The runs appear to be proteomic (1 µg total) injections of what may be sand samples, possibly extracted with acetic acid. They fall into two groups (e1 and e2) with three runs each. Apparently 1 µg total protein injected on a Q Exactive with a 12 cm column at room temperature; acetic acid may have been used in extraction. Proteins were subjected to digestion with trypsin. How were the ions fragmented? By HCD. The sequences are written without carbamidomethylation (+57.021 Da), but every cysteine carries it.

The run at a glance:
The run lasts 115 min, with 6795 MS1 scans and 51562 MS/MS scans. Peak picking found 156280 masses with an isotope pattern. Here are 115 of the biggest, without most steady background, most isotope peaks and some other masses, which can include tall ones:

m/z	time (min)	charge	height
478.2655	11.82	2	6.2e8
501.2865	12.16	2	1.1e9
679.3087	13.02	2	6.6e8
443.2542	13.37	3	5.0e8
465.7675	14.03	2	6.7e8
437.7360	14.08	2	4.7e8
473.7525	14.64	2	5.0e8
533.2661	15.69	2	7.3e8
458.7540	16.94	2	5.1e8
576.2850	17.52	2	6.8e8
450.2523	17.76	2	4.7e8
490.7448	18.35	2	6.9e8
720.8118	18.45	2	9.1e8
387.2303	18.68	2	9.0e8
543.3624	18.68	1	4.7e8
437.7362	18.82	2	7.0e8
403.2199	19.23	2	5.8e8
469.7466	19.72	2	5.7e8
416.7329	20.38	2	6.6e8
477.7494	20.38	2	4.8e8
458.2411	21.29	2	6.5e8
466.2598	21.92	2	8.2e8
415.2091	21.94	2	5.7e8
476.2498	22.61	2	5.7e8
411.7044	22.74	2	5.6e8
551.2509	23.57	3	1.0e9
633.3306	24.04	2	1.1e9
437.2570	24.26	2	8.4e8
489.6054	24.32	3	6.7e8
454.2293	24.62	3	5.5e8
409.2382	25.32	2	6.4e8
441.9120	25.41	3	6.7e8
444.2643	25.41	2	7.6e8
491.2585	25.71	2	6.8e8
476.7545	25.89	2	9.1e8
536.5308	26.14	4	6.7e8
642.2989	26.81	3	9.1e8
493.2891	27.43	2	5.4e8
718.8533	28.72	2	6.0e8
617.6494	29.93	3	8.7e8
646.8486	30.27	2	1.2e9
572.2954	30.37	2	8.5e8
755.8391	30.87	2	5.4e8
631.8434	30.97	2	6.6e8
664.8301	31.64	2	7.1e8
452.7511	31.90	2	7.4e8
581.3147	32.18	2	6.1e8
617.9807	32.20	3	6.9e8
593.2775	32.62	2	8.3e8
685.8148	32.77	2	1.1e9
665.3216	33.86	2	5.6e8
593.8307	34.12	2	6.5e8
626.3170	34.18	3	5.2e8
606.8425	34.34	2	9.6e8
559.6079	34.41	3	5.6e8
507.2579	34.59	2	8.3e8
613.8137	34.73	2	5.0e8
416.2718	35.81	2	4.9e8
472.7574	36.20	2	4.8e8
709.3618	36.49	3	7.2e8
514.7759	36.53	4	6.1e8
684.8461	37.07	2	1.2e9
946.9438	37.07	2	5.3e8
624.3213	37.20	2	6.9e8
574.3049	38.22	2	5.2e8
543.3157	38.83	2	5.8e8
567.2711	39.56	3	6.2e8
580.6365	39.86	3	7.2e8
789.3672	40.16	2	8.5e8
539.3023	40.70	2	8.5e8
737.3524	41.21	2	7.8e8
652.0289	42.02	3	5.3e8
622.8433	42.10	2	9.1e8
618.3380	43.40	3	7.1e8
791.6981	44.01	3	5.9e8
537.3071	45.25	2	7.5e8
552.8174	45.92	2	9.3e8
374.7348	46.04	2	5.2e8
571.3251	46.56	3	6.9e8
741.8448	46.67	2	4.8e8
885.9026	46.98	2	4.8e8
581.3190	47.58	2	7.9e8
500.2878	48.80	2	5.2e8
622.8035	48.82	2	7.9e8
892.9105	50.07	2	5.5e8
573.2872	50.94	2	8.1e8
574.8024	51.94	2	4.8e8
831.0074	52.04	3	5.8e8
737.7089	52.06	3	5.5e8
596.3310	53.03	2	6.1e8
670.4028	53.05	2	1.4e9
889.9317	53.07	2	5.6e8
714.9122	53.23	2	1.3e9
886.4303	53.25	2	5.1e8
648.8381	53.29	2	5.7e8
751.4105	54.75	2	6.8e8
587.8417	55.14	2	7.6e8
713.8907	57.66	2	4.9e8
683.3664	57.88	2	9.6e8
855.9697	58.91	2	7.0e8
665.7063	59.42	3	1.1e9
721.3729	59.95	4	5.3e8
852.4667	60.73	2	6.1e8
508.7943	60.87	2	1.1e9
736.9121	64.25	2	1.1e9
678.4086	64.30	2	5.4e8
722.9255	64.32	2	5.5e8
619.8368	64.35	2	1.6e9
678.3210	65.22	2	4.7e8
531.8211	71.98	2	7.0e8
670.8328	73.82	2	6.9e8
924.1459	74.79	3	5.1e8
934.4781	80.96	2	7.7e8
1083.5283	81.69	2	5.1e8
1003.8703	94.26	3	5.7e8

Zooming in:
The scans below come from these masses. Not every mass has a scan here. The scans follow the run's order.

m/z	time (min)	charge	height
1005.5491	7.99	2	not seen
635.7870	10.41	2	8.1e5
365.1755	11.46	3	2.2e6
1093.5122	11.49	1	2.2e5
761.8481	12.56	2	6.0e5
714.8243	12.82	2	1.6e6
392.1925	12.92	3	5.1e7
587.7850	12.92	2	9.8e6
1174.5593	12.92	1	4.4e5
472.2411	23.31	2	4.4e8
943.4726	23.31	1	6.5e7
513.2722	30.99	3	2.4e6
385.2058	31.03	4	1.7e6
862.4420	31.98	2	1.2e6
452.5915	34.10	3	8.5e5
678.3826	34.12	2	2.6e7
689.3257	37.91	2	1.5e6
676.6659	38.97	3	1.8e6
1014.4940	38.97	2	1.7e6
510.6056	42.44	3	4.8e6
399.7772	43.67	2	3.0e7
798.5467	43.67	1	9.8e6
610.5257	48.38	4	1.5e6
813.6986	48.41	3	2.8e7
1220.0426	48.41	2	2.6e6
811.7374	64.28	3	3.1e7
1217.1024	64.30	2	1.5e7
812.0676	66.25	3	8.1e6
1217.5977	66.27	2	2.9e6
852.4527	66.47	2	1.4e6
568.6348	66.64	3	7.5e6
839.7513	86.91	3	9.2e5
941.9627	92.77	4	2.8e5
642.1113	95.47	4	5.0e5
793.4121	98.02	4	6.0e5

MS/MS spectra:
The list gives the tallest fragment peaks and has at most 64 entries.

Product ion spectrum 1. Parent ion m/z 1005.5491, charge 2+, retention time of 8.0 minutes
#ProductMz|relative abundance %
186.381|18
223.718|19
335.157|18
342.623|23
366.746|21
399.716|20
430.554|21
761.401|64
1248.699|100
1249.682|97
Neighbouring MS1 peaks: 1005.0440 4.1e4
ID: TVFQRQNVANPRFYIR as its M+1 isotope
Estimated confidence: 55%
Peak assignments:
1249.682 y10

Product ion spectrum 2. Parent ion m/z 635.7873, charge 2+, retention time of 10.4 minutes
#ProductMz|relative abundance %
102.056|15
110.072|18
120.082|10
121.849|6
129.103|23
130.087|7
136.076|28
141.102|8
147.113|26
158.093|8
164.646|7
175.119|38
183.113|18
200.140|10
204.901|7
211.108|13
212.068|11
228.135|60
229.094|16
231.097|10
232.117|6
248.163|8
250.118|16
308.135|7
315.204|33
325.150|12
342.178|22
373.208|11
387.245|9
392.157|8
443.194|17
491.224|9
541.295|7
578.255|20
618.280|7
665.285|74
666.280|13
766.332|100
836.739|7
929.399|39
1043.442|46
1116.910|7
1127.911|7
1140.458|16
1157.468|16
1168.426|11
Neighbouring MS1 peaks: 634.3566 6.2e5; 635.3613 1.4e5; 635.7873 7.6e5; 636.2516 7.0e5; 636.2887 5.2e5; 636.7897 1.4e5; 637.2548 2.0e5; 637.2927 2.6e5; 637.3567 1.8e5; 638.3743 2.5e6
ID: INNYTSSSNDR
Estimated confidence: 99%
Peak assignments:
136.076 imm. Y
158.093 y1-17
175.119 y1
200.140 a2
211.108 b2-17
228.135 b2
229.094 int NN
325.150 b3-17
342.178 b3
392.157 int NNY
491.224 y4
578.255 y5
665.285 y6
766.332 y7
929.399 y8
1043.442 y9
1140.458 y10-17

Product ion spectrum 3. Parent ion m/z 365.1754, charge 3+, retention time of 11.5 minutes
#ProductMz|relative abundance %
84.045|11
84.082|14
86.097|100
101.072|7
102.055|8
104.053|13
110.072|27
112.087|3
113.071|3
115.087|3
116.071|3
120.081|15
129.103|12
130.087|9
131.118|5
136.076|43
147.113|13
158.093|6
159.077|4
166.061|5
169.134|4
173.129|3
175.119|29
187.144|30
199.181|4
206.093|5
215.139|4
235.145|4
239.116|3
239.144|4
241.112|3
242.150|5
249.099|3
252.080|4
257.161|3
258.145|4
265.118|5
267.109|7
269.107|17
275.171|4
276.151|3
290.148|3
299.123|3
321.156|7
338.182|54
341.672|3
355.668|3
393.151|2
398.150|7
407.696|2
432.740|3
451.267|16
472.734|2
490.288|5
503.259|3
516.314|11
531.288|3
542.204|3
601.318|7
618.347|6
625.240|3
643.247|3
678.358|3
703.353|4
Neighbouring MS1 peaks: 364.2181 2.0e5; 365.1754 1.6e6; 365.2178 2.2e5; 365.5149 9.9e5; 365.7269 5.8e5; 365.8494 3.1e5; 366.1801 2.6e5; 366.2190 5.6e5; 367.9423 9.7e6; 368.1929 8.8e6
ID: MHESGTIYR
Estimated confidence: 99%
Peak assignments:
84.045 imm. E-18
86.097 imm. L/I
102.055 imm. E
104.053 imm. M
110.072 imm. H
112.087 imm. R-17
136.076 imm. Y
158.093 y1-17
159.077 int GT
175.119 y1
187.144 int TI-28
215.139 int TI
239.116 int HE-28
241.112 a2
249.099 int HE-18
267.109 int HE
269.107 b2
321.156 y2-17
338.182 y2
398.150 b3
451.267 y3
472.734 y8-18^2
542.204 b5
625.240 b6-18
643.247 b6
678.358 y6-18

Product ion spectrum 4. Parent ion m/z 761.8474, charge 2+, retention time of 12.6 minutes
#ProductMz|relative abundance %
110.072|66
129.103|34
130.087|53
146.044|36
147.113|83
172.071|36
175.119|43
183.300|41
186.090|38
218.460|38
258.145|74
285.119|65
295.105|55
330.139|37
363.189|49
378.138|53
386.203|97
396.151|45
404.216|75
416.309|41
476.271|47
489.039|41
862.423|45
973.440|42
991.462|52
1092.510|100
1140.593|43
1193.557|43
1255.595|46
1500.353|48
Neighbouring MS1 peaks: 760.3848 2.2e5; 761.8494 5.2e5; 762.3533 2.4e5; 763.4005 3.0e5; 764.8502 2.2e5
ID: GNGTTTEEETVEQK
Estimated confidence: 99%
Peak assignments:
129.103 y1-18
130.087 y1-17
147.113 y1
172.071 b2
258.145 y2-17
330.139 b4
386.203 y3-18
404.216 y3
862.423 y7
973.440 y8-18
991.462 y8
1092.510 y9
1193.557 y10

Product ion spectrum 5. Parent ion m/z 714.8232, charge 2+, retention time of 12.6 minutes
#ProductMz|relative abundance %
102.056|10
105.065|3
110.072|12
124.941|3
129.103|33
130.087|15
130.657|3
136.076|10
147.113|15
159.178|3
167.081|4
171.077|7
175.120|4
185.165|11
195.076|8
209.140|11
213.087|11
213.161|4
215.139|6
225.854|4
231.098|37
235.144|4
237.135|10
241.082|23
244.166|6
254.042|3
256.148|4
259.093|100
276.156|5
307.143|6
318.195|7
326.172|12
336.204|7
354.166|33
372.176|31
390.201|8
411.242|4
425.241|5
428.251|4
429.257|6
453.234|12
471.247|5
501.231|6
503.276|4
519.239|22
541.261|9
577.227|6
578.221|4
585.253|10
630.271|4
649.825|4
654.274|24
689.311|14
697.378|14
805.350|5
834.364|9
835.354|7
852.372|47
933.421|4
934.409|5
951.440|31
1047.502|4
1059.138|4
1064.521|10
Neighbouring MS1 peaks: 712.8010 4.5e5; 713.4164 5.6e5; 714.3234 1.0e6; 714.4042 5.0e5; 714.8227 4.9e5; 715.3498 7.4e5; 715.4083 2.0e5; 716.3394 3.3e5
ID: unidentified

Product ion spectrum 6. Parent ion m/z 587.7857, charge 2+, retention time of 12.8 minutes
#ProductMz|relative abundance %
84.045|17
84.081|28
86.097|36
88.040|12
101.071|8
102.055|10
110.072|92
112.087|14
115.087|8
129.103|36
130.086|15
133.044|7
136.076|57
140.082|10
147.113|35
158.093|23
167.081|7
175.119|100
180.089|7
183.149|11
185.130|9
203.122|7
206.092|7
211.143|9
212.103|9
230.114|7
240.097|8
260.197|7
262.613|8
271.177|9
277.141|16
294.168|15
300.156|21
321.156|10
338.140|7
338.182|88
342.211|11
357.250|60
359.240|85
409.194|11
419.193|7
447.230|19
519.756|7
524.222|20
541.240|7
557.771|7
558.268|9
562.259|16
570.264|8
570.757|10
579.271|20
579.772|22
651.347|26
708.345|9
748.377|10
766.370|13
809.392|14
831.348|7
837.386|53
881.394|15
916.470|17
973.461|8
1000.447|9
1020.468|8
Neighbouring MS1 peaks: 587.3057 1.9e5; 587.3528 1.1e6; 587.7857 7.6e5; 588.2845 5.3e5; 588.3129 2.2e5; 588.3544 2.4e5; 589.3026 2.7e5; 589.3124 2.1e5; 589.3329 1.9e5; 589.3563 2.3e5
ID: HRDDLAEYR
Estimated confidence: 99%
Peak assignments:
84.045 imm. E-18
86.097 imm. L/I
88.040 imm. D
102.055 imm. E
110.072 imm. H
112.087 imm. R-17
136.076 imm. Y
158.093 y1-17
175.119 y1
185.130 int LA
262.613 b4^2
277.141 b2-17
294.168 b2
300.156 int DLA
321.156 y2-17
338.182 y2
409.194 b3
419.193 b7^2
524.222 b4
579.271 prec-17^2
579.772 prec-17^2+i
651.347 y5
708.345 b6
766.370 y6
809.392 a7
837.386 b7
881.394 y7
1000.447 b8
1020.468 y8-17

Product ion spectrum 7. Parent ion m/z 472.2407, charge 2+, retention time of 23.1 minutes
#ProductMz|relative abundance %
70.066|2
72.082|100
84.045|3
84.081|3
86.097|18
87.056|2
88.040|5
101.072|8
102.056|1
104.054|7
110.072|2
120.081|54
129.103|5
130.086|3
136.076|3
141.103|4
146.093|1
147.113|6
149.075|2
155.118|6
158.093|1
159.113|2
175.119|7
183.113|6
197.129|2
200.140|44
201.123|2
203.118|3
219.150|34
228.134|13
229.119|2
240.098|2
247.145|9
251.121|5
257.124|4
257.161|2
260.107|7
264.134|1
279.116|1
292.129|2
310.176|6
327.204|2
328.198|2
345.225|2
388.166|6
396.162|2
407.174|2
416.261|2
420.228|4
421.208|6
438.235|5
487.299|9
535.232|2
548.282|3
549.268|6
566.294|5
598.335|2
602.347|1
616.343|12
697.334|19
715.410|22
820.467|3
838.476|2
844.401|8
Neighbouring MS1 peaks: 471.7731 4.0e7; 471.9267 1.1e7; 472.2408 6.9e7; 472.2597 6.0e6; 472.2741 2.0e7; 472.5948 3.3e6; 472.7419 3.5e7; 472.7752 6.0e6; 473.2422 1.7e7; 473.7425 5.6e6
ID: VFMQQYK
Estimated confidence: 99%
Peak assignments:
72.082 imm. V
84.045 imm. Q-17
84.081 imm. K-17
101.072 imm. Q
104.054 imm. M
120.081 imm. F
129.103 y1-18
130.086 y1-17
136.076 imm. Y
147.113 y1
219.150 a2
247.145 b2
251.121 int FM-28
257.124 int QQ
260.107 int MQ
264.134 int QY-28
279.116 int FM
292.129 int QY
310.176 y2
388.166 int MQQ
407.174 int FMQ
420.228 y3-18
421.208 y3-17
438.235 y3
535.232 int FMQQ
548.282 y4-18
549.268 y4-17
566.294 y4
697.334 y5
844.401 y6

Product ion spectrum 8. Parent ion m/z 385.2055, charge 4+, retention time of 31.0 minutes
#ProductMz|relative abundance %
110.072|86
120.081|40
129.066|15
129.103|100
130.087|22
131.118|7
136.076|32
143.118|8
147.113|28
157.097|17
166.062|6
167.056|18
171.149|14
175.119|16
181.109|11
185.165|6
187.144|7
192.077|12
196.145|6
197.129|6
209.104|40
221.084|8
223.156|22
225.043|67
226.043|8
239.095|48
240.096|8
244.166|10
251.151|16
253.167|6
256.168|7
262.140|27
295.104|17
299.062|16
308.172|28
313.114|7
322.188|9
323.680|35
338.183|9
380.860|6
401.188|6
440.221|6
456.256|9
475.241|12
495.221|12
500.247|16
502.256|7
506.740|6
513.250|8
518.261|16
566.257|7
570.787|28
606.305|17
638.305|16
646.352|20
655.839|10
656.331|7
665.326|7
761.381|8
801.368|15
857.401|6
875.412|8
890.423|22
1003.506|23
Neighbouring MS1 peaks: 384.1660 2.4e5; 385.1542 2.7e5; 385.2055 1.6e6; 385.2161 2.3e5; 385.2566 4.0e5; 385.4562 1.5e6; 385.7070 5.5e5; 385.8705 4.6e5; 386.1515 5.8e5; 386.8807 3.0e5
ID: AGVVAHIEDLRDDK
Estimated confidence: 99%
Peak assignments:
110.072 imm. H
129.066 b2
129.103 y1-18
130.087 y1-17
147.113 y1
256.168 int GVV
262.140 y2
308.172 int VAH
322.188 int AHI
323.680 y5^2
380.860 y9^3
495.221 int HIED
500.247 int DLRD
502.256 y8^2
570.787 y9^2
606.305 y10^2
646.352 y5
655.839 y11^2
761.381 y6
890.423 y7
1003.506 y8

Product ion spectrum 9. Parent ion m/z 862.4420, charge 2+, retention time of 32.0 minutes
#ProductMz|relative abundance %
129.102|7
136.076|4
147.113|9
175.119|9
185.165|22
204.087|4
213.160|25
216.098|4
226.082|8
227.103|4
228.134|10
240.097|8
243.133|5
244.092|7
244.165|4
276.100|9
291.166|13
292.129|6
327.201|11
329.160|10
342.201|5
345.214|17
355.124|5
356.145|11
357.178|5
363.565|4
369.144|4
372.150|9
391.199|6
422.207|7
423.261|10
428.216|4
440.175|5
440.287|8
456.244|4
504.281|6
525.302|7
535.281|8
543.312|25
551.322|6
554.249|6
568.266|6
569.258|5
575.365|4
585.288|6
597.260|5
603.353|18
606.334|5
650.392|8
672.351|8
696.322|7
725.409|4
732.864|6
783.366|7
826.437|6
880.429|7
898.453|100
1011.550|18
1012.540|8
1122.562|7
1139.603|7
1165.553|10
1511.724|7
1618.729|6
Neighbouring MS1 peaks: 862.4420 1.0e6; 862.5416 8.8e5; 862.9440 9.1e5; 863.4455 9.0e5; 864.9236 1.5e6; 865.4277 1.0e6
ID: VLENEQIPEEPTPTK
Estimated confidence: 99%
Peak assignments:
129.102 y1-18
147.113 y1
185.165 a2
213.160 b2
216.098 int EN-28
226.082 int EN-18
227.103 int PE
243.133 int LE
244.092 int EN
327.201 y3-18
342.201 b3
345.214 y3
356.145 int PEE
357.178 int LEN
372.150 int NEQ
456.244 b4
525.302 y5-18
543.312 y5
554.249 int PEEPT
568.266 b5-17
585.288 b5
672.351 y6
696.322 b6-17
826.437 b7
880.429 y8-18
898.453 y8
1011.550 y9
1122.562 y10-17
1139.603 y10
1511.724 y13

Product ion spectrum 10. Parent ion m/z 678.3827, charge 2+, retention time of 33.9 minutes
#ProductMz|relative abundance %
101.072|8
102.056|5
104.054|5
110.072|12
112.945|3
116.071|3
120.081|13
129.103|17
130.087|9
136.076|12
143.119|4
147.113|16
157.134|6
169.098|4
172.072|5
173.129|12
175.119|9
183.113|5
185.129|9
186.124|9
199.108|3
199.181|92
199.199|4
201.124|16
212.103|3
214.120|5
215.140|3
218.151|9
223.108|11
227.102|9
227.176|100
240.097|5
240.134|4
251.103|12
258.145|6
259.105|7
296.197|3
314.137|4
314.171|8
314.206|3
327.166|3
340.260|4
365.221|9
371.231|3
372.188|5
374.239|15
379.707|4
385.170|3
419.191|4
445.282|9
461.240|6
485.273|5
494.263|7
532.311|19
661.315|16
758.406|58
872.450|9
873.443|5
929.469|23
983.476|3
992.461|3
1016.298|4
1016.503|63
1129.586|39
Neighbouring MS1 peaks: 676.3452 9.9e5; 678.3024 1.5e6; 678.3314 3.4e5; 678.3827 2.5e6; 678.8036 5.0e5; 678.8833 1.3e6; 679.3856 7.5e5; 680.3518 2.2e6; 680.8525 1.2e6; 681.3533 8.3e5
ID: ILISGNPESAGGIK
Estimated confidence: 99%
Peak assignments:
102.056 imm. E
129.103 y1-18
130.087 y1-17
147.113 y1
172.072 int GN
173.129 int IS-28
183.113 int IS-18
199.108 int PE-28
199.181 a2
201.124 int IS
212.103 int NP
227.102 int PE
227.176 b2
240.134 int ISG-18
258.145 int ISG
259.105 int SGN
296.197 int LIS-18
314.137 int PES
314.206 int LIS
340.260 b3
371.231 int LISG
372.188 int ISGN
374.239 y4
379.707 y8^2
385.170 int PESA
445.282 y5
532.311 y6
758.406 y8
872.450 y9
929.469 y10
1016.503 y11
1129.586 y12

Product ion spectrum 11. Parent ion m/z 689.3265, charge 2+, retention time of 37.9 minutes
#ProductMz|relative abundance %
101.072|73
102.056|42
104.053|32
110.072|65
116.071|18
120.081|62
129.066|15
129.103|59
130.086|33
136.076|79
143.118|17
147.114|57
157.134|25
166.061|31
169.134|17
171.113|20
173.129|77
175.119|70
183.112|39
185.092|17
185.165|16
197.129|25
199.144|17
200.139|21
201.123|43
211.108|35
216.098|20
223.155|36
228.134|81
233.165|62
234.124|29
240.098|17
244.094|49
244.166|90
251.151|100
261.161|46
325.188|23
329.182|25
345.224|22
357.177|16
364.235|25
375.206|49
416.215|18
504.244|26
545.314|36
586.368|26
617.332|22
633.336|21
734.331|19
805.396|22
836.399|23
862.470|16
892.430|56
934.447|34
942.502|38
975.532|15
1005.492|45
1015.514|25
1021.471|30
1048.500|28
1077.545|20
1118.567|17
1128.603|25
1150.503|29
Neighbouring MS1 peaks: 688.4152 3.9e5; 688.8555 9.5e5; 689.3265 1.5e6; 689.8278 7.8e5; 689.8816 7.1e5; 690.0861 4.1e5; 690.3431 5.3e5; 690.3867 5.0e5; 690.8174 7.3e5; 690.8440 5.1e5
ID: INEESGMIEMPK
Estimated confidence: 99%
Peak assignments:
102.056 imm. E
104.053 imm. M
129.103 y1-18
130.086 y1-17
147.114 y1
200.139 a2
211.108 b2-17
228.134 b2
244.166 y2
329.182 a3
357.177 b3
375.206 y3
504.244 y4
617.332 y5
805.396 y7
892.430 y8
1021.471 y9
1150.503 y10

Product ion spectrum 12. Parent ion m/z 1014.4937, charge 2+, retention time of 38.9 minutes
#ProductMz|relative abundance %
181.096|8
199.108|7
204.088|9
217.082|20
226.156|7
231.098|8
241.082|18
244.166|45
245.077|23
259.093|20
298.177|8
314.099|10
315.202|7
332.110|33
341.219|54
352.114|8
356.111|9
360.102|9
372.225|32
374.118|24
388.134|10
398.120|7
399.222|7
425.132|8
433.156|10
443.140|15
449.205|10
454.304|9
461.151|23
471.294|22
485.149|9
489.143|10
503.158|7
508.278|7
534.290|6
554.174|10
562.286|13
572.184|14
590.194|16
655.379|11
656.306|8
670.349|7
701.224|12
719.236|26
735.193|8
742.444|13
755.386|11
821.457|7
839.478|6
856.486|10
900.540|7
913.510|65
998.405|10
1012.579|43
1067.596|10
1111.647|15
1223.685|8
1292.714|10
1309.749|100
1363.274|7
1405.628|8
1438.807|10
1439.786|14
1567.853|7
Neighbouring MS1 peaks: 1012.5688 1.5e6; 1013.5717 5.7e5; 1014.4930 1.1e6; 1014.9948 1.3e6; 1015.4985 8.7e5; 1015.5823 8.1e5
ID: TDDEEEPTVVGNGTIVGAPK
Estimated confidence: 99%
Peak assignments:
181.096 int PT-18
199.108 int PT
217.082 b2
226.156 y2-18
231.098 int EE-28
241.082 int EE-18
244.166 y2
245.077 int DE
259.093 int EE
298.177 y3-17
314.099 b3-18
315.202 y3
332.110 b3
341.219 int IVGA
356.111 int DEE-18
360.102 int DDE
372.225 y4
374.118 int DEE
388.134 int EEE
433.156 a4
443.140 b4-18
461.151 b4
471.294 y5
489.143 int DDEE
503.158 int DEEE
572.184 b5-18
590.194 b5
655.379 y14^2
701.224 b6-18
719.236 b6
742.444 y8
856.486 y9
913.510 y10
998.405 b9-18
1012.579 y11
1111.647 y12
1292.714 y14-17
1309.749 y14

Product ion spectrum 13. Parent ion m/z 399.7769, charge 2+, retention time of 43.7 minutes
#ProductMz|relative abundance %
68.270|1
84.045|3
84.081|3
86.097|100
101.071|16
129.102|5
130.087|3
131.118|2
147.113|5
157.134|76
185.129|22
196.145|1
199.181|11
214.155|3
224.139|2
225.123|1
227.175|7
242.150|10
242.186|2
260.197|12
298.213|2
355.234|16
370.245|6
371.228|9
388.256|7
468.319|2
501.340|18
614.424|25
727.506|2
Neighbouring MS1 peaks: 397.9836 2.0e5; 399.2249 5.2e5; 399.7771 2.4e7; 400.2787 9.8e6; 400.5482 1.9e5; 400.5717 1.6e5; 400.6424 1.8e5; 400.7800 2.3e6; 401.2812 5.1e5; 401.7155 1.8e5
ID: ALLLQLK
Estimated confidence: 99%
Peak assignments:
84.045 imm. Q-17
84.081 imm. K-17
86.097 imm. L/I
101.071 imm. Q
129.102 y1-18
130.087 y1-17
147.113 y1
157.134 a2
185.129 b2
199.181 int LL-28
214.155 int LQ-28
227.175 int LL
242.150 int LQ
242.186 y2-18
260.197 y2
298.213 b3
355.234 int LLQ
370.245 y3-18
371.228 y3-17
388.256 y3
468.319 int LLLQ
501.340 y4
614.424 y5
727.506 y6

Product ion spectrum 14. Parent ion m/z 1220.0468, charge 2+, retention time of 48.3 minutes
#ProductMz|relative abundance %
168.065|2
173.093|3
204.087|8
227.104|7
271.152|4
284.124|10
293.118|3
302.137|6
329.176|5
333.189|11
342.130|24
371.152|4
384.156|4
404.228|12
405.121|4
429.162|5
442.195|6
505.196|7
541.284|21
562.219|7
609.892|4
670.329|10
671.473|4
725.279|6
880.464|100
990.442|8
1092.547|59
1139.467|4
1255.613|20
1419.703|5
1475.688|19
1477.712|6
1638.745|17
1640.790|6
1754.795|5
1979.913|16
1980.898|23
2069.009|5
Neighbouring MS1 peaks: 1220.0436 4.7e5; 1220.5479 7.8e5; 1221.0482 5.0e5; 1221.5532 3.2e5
ID: ATEASPEDYGYYPDPLEHATGR
Estimated confidence: 99%
Peak assignments:
173.093 b2
227.104 int PE
284.124 b3-18
302.137 b3
333.189 y3
342.130 int PED
384.156 int YGY
404.228 y4
429.162 int SPED
442.195 b5-18
505.196 int PEDY
541.284 y5
562.219 int PEDYG
670.329 y6
725.279 int PEDYGY
880.464 y8
990.442 y17^2
1092.547 y10
1255.613 y11
1475.688 y13
1638.745 y14
1979.913 y17

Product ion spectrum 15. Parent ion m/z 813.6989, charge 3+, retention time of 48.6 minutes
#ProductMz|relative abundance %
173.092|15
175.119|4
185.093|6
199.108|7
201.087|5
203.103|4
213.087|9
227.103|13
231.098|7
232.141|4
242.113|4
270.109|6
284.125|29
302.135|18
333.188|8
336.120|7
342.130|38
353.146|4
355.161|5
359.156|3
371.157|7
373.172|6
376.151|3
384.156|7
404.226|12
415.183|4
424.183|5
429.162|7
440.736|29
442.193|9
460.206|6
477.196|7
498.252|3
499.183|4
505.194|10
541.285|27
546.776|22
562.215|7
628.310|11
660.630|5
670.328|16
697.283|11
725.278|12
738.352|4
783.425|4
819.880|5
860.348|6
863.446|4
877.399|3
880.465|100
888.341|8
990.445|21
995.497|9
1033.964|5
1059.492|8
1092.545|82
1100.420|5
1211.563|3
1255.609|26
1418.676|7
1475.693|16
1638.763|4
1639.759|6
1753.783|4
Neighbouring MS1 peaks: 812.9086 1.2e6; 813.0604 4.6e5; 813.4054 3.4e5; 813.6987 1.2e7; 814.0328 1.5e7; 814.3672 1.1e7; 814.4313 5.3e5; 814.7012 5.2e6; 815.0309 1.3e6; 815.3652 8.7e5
Same neutral mass as scan 14, at another charge and at about the same time. The peaks in common include scan 14's y5, y6, y8, y10, y11, y13, y14 and y17^2.
ID: ATEASPEDYGYYPDPLEHATGR
Estimated confidence: 99%
Peak assignments:
173.092 b2
175.119 y1
185.093 int SP
199.108 int PE-28
201.087 int EA
203.103 int TE-28
213.087 int PD
227.103 int PE
231.098 int TE
232.141 y2
284.125 b3-18
302.135 b3
333.188 y3
336.120 int DYG
342.130 int PED
355.161 b4-18
373.172 b4
376.151 int YPD
384.156 int YGY
404.226 y4
429.162 int SPED
440.736 y8^2
442.193 b5-18
460.206 b5
498.252 y9^2
499.183 int DYGY
505.194 int PEDY
541.285 y5
546.776 y10^2
562.215 int PEDYG
628.310 y11^2
670.328 y6
725.278 int PEDYGY
738.352 y13^2
819.880 y14^2
863.446 y8-17
877.399 y15^2
880.465 y8
990.445 y17^2
995.497 y9
1033.964 y18^2
1092.545 y10
1255.609 y11
1418.676 y12
1475.693 y13
1638.763 y14
1639.759 y14+i
1753.783 y15

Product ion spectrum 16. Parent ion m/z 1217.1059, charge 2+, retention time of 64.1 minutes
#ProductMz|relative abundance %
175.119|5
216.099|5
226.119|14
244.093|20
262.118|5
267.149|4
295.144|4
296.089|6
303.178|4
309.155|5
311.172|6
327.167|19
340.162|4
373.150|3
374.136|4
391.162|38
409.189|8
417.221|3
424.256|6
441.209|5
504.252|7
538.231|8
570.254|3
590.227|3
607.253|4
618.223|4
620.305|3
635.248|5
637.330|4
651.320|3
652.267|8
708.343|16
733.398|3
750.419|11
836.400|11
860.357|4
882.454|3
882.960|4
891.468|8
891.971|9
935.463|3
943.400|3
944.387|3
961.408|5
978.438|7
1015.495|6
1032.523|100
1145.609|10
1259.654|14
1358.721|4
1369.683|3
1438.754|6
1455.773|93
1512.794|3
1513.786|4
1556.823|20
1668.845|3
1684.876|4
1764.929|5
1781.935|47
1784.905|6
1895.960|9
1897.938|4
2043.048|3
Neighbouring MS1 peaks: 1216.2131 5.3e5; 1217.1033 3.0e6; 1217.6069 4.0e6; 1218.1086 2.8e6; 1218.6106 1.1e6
ID: NEFFNPQTPVNIPVQGFSNGAR
Estimated confidence: 99%
Peak assignments:
175.119 y1
216.099 a2
226.119 int PQ
244.093 b2
262.118 int FN
267.149 int FF-28
295.144 int FF
303.178 y3
309.155 int PQT-18
311.172 int PVN
327.167 int PQT
340.162 int NPQ
373.150 b3-18
374.136 b3-17
391.162 b3
409.189 int FFN
417.221 y4
424.256 int PVNI
441.209 int NPQT
504.252 y5
538.231 b4
635.248 b5-17
637.330 int PQTPVN
651.320 y6
652.267 b5
708.343 y7
836.400 y8
860.357 b7-17
882.960 y17-17^2
891.468 y17^2
891.971 y17^2+i
935.463 y9
961.408 b8-17
978.438 b8
1015.495 y10-17
1032.523 y10
1145.609 y11
1259.654 y12
1358.721 y13
1438.754 y14-17
1455.773 y14
1556.823 y15
1684.876 y16
1781.935 y17
1895.960 y18
2043.048 y19

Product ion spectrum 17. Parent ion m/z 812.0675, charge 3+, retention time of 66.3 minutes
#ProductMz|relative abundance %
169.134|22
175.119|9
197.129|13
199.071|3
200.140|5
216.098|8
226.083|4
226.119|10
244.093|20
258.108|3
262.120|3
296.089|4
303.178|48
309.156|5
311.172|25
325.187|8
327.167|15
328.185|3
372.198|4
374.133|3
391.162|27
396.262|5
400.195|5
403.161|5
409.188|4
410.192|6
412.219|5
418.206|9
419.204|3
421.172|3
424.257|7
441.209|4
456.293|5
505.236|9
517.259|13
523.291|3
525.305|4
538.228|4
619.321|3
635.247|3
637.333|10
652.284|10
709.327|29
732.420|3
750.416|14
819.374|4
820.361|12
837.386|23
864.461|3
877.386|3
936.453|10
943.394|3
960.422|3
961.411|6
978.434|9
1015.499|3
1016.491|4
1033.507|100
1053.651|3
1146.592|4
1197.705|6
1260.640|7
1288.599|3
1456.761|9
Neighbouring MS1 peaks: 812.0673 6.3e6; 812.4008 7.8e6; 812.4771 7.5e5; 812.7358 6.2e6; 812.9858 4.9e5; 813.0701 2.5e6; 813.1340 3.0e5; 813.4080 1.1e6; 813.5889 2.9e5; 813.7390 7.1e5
Compared with scan 16, this peptide measures about 0.98 Da heavier. The peaks in common include scan 16's b2, b3, b4, b8, y1 and y3. Moved by the same mass: scan 16's y4 to 418.206, y5 to 505.236, y7 to 709.327, y8 to 837.386, y9 to 936.453.
ID: NEFFNPQTPVNIPVQGFSN(deam)GAR
Estimated confidence: 99%
Peak assignments:
169.134 int PV-28
175.119 y1
197.129 int PV
216.098 a2
226.083 b2-18
226.119 int PQ
244.093 b2
262.120 int FN
303.178 y3
309.156 int PQT-18
311.172 int PVN
325.187 int NIP
327.167 int PQT
374.133 b3-17
391.162 b3
400.195 y4-18
409.188 int FFN
410.192 y8-18^2
412.219 int TPVN
418.206 y4
424.257 int PVNI
441.209 int NPQT
505.236 y5
517.259 y10^2
523.291 int PQTPV
538.228 b4
635.247 b5-17
637.333 int PQTPVN
709.327 y7
819.374 y8-18
820.361 y8-17
837.386 y8
877.386 b7
936.453 y9
960.422 b8-18
961.411 b8-17
978.434 b8
1015.499 y10-18
1033.507 y10
1146.592 y11
1260.640 y12
1288.599 b11
1456.761 y14

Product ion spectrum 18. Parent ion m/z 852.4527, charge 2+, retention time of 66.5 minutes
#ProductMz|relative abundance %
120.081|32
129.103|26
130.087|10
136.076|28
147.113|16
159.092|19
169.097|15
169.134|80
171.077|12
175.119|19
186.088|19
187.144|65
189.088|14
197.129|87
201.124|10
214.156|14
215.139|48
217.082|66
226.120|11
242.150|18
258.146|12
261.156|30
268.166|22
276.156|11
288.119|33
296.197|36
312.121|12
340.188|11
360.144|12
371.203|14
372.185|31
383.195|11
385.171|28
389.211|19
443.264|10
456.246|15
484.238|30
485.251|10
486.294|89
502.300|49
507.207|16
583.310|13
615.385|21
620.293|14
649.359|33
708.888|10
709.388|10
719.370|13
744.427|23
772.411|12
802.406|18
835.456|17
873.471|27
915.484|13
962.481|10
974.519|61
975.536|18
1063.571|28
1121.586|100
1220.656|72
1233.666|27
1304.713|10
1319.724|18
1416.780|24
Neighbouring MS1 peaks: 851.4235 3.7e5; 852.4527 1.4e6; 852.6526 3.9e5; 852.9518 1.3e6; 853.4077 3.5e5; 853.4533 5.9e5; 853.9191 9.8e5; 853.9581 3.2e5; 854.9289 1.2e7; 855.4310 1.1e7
ID: TDAPVVFTEEILQNK
Estimated confidence: 99%
Peak assignments:
120.081 imm. F
129.103 y1-18
130.087 y1-17
147.113 y1
169.097 int AP
169.134 int PV-28
189.088 a2
197.129 int PV
214.156 int LQ-28
217.082 b2
242.150 int LQ
261.156 y2
268.166 int APV
288.119 b3
296.197 int PVV
371.203 y3-18
372.185 y3-17
383.195 int DAPV
385.171 b4
389.211 y3
443.264 int PVVF
456.246 a5
484.238 b5
502.300 y4
507.207 int FTEE
583.310 b6
615.385 y5
708.888 y12^2
709.388 y12^2+i
744.427 y6
873.471 y7
974.519 y8
1121.586 y9
1220.656 y10
1319.724 y11
1416.780 y12

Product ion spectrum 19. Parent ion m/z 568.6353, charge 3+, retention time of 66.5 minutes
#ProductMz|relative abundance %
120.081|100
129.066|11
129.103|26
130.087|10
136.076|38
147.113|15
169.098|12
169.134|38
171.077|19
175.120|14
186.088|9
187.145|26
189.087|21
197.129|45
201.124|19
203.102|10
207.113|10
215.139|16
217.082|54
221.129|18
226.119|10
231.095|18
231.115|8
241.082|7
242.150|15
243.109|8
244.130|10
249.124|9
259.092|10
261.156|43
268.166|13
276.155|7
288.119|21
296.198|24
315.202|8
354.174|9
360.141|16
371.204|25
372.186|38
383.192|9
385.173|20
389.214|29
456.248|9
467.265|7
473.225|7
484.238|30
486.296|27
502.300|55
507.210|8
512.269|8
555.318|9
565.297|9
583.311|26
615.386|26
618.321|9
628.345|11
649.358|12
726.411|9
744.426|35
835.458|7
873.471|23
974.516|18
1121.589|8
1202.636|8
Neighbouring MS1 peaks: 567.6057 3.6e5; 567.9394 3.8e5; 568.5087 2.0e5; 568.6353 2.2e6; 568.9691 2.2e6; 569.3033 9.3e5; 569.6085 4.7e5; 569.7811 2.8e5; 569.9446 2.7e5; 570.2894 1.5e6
The same neutral mass as scan 18, at another charge and at about the same time. Recurring here: that scan's y2, y3, y4, y5, y6, y7, y8 and y9.
ID: TDAPVVFTEEILQNK
Estimated confidence: 99%
Peak assignments:
120.081 imm. F
129.103 y1-18
130.087 y1-17
147.113 y1
169.098 int AP
169.134 int PV-28
189.087 a2
197.129 int PV
217.082 b2
221.129 int FT-28
231.115 int FT-18
241.082 int EE-18
242.150 int LQ
243.109 int QN
244.130 y2-17
249.124 int FT
259.092 int EE
261.156 y2
268.166 int APV
288.119 b3
296.198 int PVV
360.141 int TEE
371.204 y3-18
372.186 y3-17
383.192 int DAPV
385.173 b4
389.214 y3
456.248 a5
473.225 int TEEI
484.238 b5
502.300 y4
507.210 int FTEE
555.318 a6
565.297 b6-18
583.311 b6
615.386 y5
726.411 y6-18
744.426 y6
873.471 y7
974.516 y8
1121.589 y9
1202.636 y10-18

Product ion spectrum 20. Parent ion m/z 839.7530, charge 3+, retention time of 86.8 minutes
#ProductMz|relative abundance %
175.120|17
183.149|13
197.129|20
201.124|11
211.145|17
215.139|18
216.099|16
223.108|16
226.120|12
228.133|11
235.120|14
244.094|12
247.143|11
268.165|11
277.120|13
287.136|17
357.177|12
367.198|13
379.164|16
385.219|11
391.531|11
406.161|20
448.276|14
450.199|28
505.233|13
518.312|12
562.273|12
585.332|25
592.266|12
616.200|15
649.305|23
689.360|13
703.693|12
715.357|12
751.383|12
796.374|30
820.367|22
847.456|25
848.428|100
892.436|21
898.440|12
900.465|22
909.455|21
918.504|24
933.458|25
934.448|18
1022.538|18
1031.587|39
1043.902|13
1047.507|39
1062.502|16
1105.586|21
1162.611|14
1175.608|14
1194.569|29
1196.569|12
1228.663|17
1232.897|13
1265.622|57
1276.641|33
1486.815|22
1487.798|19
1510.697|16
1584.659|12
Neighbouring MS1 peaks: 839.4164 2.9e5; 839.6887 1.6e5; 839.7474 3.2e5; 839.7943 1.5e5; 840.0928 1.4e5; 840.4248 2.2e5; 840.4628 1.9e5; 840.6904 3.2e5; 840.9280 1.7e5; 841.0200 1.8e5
ID: YSQAIAVFEEIAFFEADHSTLK as its M+1 isotope
Estimated confidence: 90%
Peak assignments:
223.108 a2
287.136 int SQA
379.164 b3
406.161 int FEE
448.276 y4
450.199 b4
505.233 int VFEE
585.332 y5
892.436 y15^2
933.458 y16-17^2
1047.507 y9
1194.569 y10
1265.622 y11

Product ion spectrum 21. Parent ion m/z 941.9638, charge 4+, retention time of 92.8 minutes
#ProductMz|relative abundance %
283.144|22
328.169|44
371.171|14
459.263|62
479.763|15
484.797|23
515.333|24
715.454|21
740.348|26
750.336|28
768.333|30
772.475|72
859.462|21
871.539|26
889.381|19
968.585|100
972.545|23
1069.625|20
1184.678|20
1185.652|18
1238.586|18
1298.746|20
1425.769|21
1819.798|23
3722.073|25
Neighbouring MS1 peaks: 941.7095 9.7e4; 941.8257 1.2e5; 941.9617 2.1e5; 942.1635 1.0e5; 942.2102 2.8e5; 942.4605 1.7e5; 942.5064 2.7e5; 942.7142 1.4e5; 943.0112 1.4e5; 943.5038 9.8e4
ID: M(ox)DAATLTYDTLRFAEFEDFPETSEPVWILGRK
Estimated confidence: 60%
Peak assignments:
484.797 y8^2
772.475 y6
871.539 y7
968.585 y8
1184.678 y10

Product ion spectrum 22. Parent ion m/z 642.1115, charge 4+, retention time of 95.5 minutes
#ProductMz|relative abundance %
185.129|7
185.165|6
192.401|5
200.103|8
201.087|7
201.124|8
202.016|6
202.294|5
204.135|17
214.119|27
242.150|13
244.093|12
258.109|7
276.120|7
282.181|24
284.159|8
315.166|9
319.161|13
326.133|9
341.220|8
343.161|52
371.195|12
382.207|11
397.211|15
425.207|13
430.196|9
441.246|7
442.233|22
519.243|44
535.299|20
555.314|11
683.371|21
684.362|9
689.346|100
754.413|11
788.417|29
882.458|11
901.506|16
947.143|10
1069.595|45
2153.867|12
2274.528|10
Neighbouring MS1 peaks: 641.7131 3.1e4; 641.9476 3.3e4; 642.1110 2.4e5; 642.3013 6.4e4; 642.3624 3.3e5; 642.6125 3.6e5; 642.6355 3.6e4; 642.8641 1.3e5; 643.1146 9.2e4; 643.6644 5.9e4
ID: VNEVIGAAQLSTSLLPAIVGLAEDGK
Estimated confidence: 99%
Peak assignments:
185.129 int AI
200.103 int AQ
201.087 int AE
201.124 int LS
204.135 y2
214.119 b2
242.150 int QL
244.093 int NE
258.109 int STS-18
276.120 int STS
282.181 int LPA
315.166 a3
319.161 y3
326.133 b3-17
341.220 int VIGA
343.161 b3
371.195 int GLAE
425.207 b4-17
430.196 y4-18
442.233 b4
519.243 y5
535.299 y11^2
555.314 b5
683.371 b7
689.346 y7
754.413 b8
788.417 y8
882.458 b9
901.506 y9
1069.595 y11

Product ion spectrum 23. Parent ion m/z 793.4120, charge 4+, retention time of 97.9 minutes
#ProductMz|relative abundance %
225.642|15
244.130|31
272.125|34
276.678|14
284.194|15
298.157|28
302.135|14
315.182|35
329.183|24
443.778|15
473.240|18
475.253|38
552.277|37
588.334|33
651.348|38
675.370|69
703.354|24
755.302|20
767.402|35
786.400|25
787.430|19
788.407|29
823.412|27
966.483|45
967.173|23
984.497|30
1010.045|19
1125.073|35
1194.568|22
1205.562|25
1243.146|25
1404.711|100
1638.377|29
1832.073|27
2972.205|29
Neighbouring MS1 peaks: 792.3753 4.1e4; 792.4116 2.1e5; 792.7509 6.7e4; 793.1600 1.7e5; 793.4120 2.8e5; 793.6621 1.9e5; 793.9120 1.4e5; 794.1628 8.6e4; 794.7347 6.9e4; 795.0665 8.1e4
ID: DGVDSVIHVLSDTIWKPIFDEQSLEQAK as its M+1 isotope
Estimated confidence: 60%
Peak assignments:
244.130 a3
272.125 b3
302.135 int VDS
329.183 y3-17
473.240 int PIFD
475.253 y4
588.334 y5
675.370 y6
786.400 y7-17
1194.568 y10
1404.711 y12

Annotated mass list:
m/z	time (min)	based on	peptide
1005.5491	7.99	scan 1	TVFQRQNVANPRFYIR as its M+1 isotope (uncertain)
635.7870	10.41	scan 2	INNYTSSSNDR
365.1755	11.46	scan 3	MHESGTIYR
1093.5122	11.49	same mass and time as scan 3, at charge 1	MHESGTIYR
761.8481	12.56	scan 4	GNGTTTEEETVEQK
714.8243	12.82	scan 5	unlabelled
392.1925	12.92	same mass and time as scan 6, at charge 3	HRDDLAEYR
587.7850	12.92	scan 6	HRDDLAEYR
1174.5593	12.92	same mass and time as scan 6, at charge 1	HRDDLAEYR
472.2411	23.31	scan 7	VFMQQYK
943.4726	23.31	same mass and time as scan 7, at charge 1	VFMQQYK
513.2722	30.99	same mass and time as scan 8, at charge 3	AGVVAHIEDLRDDK
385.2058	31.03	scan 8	AGVVAHIEDLRDDK
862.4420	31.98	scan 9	VLENEQIPEEPTPTK
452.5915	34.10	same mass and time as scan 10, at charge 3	ILISGNPESAGGIK
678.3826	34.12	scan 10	ILISGNPESAGGIK
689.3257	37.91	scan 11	INEESGMIEMPK
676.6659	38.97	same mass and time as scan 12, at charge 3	TDDEEEPTVVGNGTIVGAPK
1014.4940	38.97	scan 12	TDDEEEPTVVGNGTIVGAPK
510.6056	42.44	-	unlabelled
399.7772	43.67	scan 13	ALLLQLK
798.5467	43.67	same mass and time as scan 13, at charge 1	ALLLQLK
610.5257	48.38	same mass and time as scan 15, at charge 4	ATEASPEDYGYYPDPLEHATGR
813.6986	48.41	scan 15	ATEASPEDYGYYPDPLEHATGR
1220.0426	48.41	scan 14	ATEASPEDYGYYPDPLEHATGR
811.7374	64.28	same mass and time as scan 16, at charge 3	NEFFNPQTPVNIPVQGFSNGAR
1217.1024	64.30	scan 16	NEFFNPQTPVNIPVQGFSNGAR
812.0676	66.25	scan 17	NEFFNPQTPVNIPVQGFSN(deam)GAR
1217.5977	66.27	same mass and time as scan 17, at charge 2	NEFFNPQTPVNIPVQGFSN(deam)GAR
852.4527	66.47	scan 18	TDAPVVFTEEILQNK
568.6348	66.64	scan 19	TDAPVVFTEEILQNK
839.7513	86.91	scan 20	YSQAIAVFEEIAFFEADHSTLK as its M+1 isotope
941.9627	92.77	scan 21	M(ox)DAATLTYDTLRFAEFEDFPETSEPVWILGRK (uncertain)
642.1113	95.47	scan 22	VNEVIGAAQLSTSLLPAIVGLAEDGK
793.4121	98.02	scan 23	DGVDSVIHVLSDTIWKPIFDEQSLEQAK as its M+1 isotope (uncertain)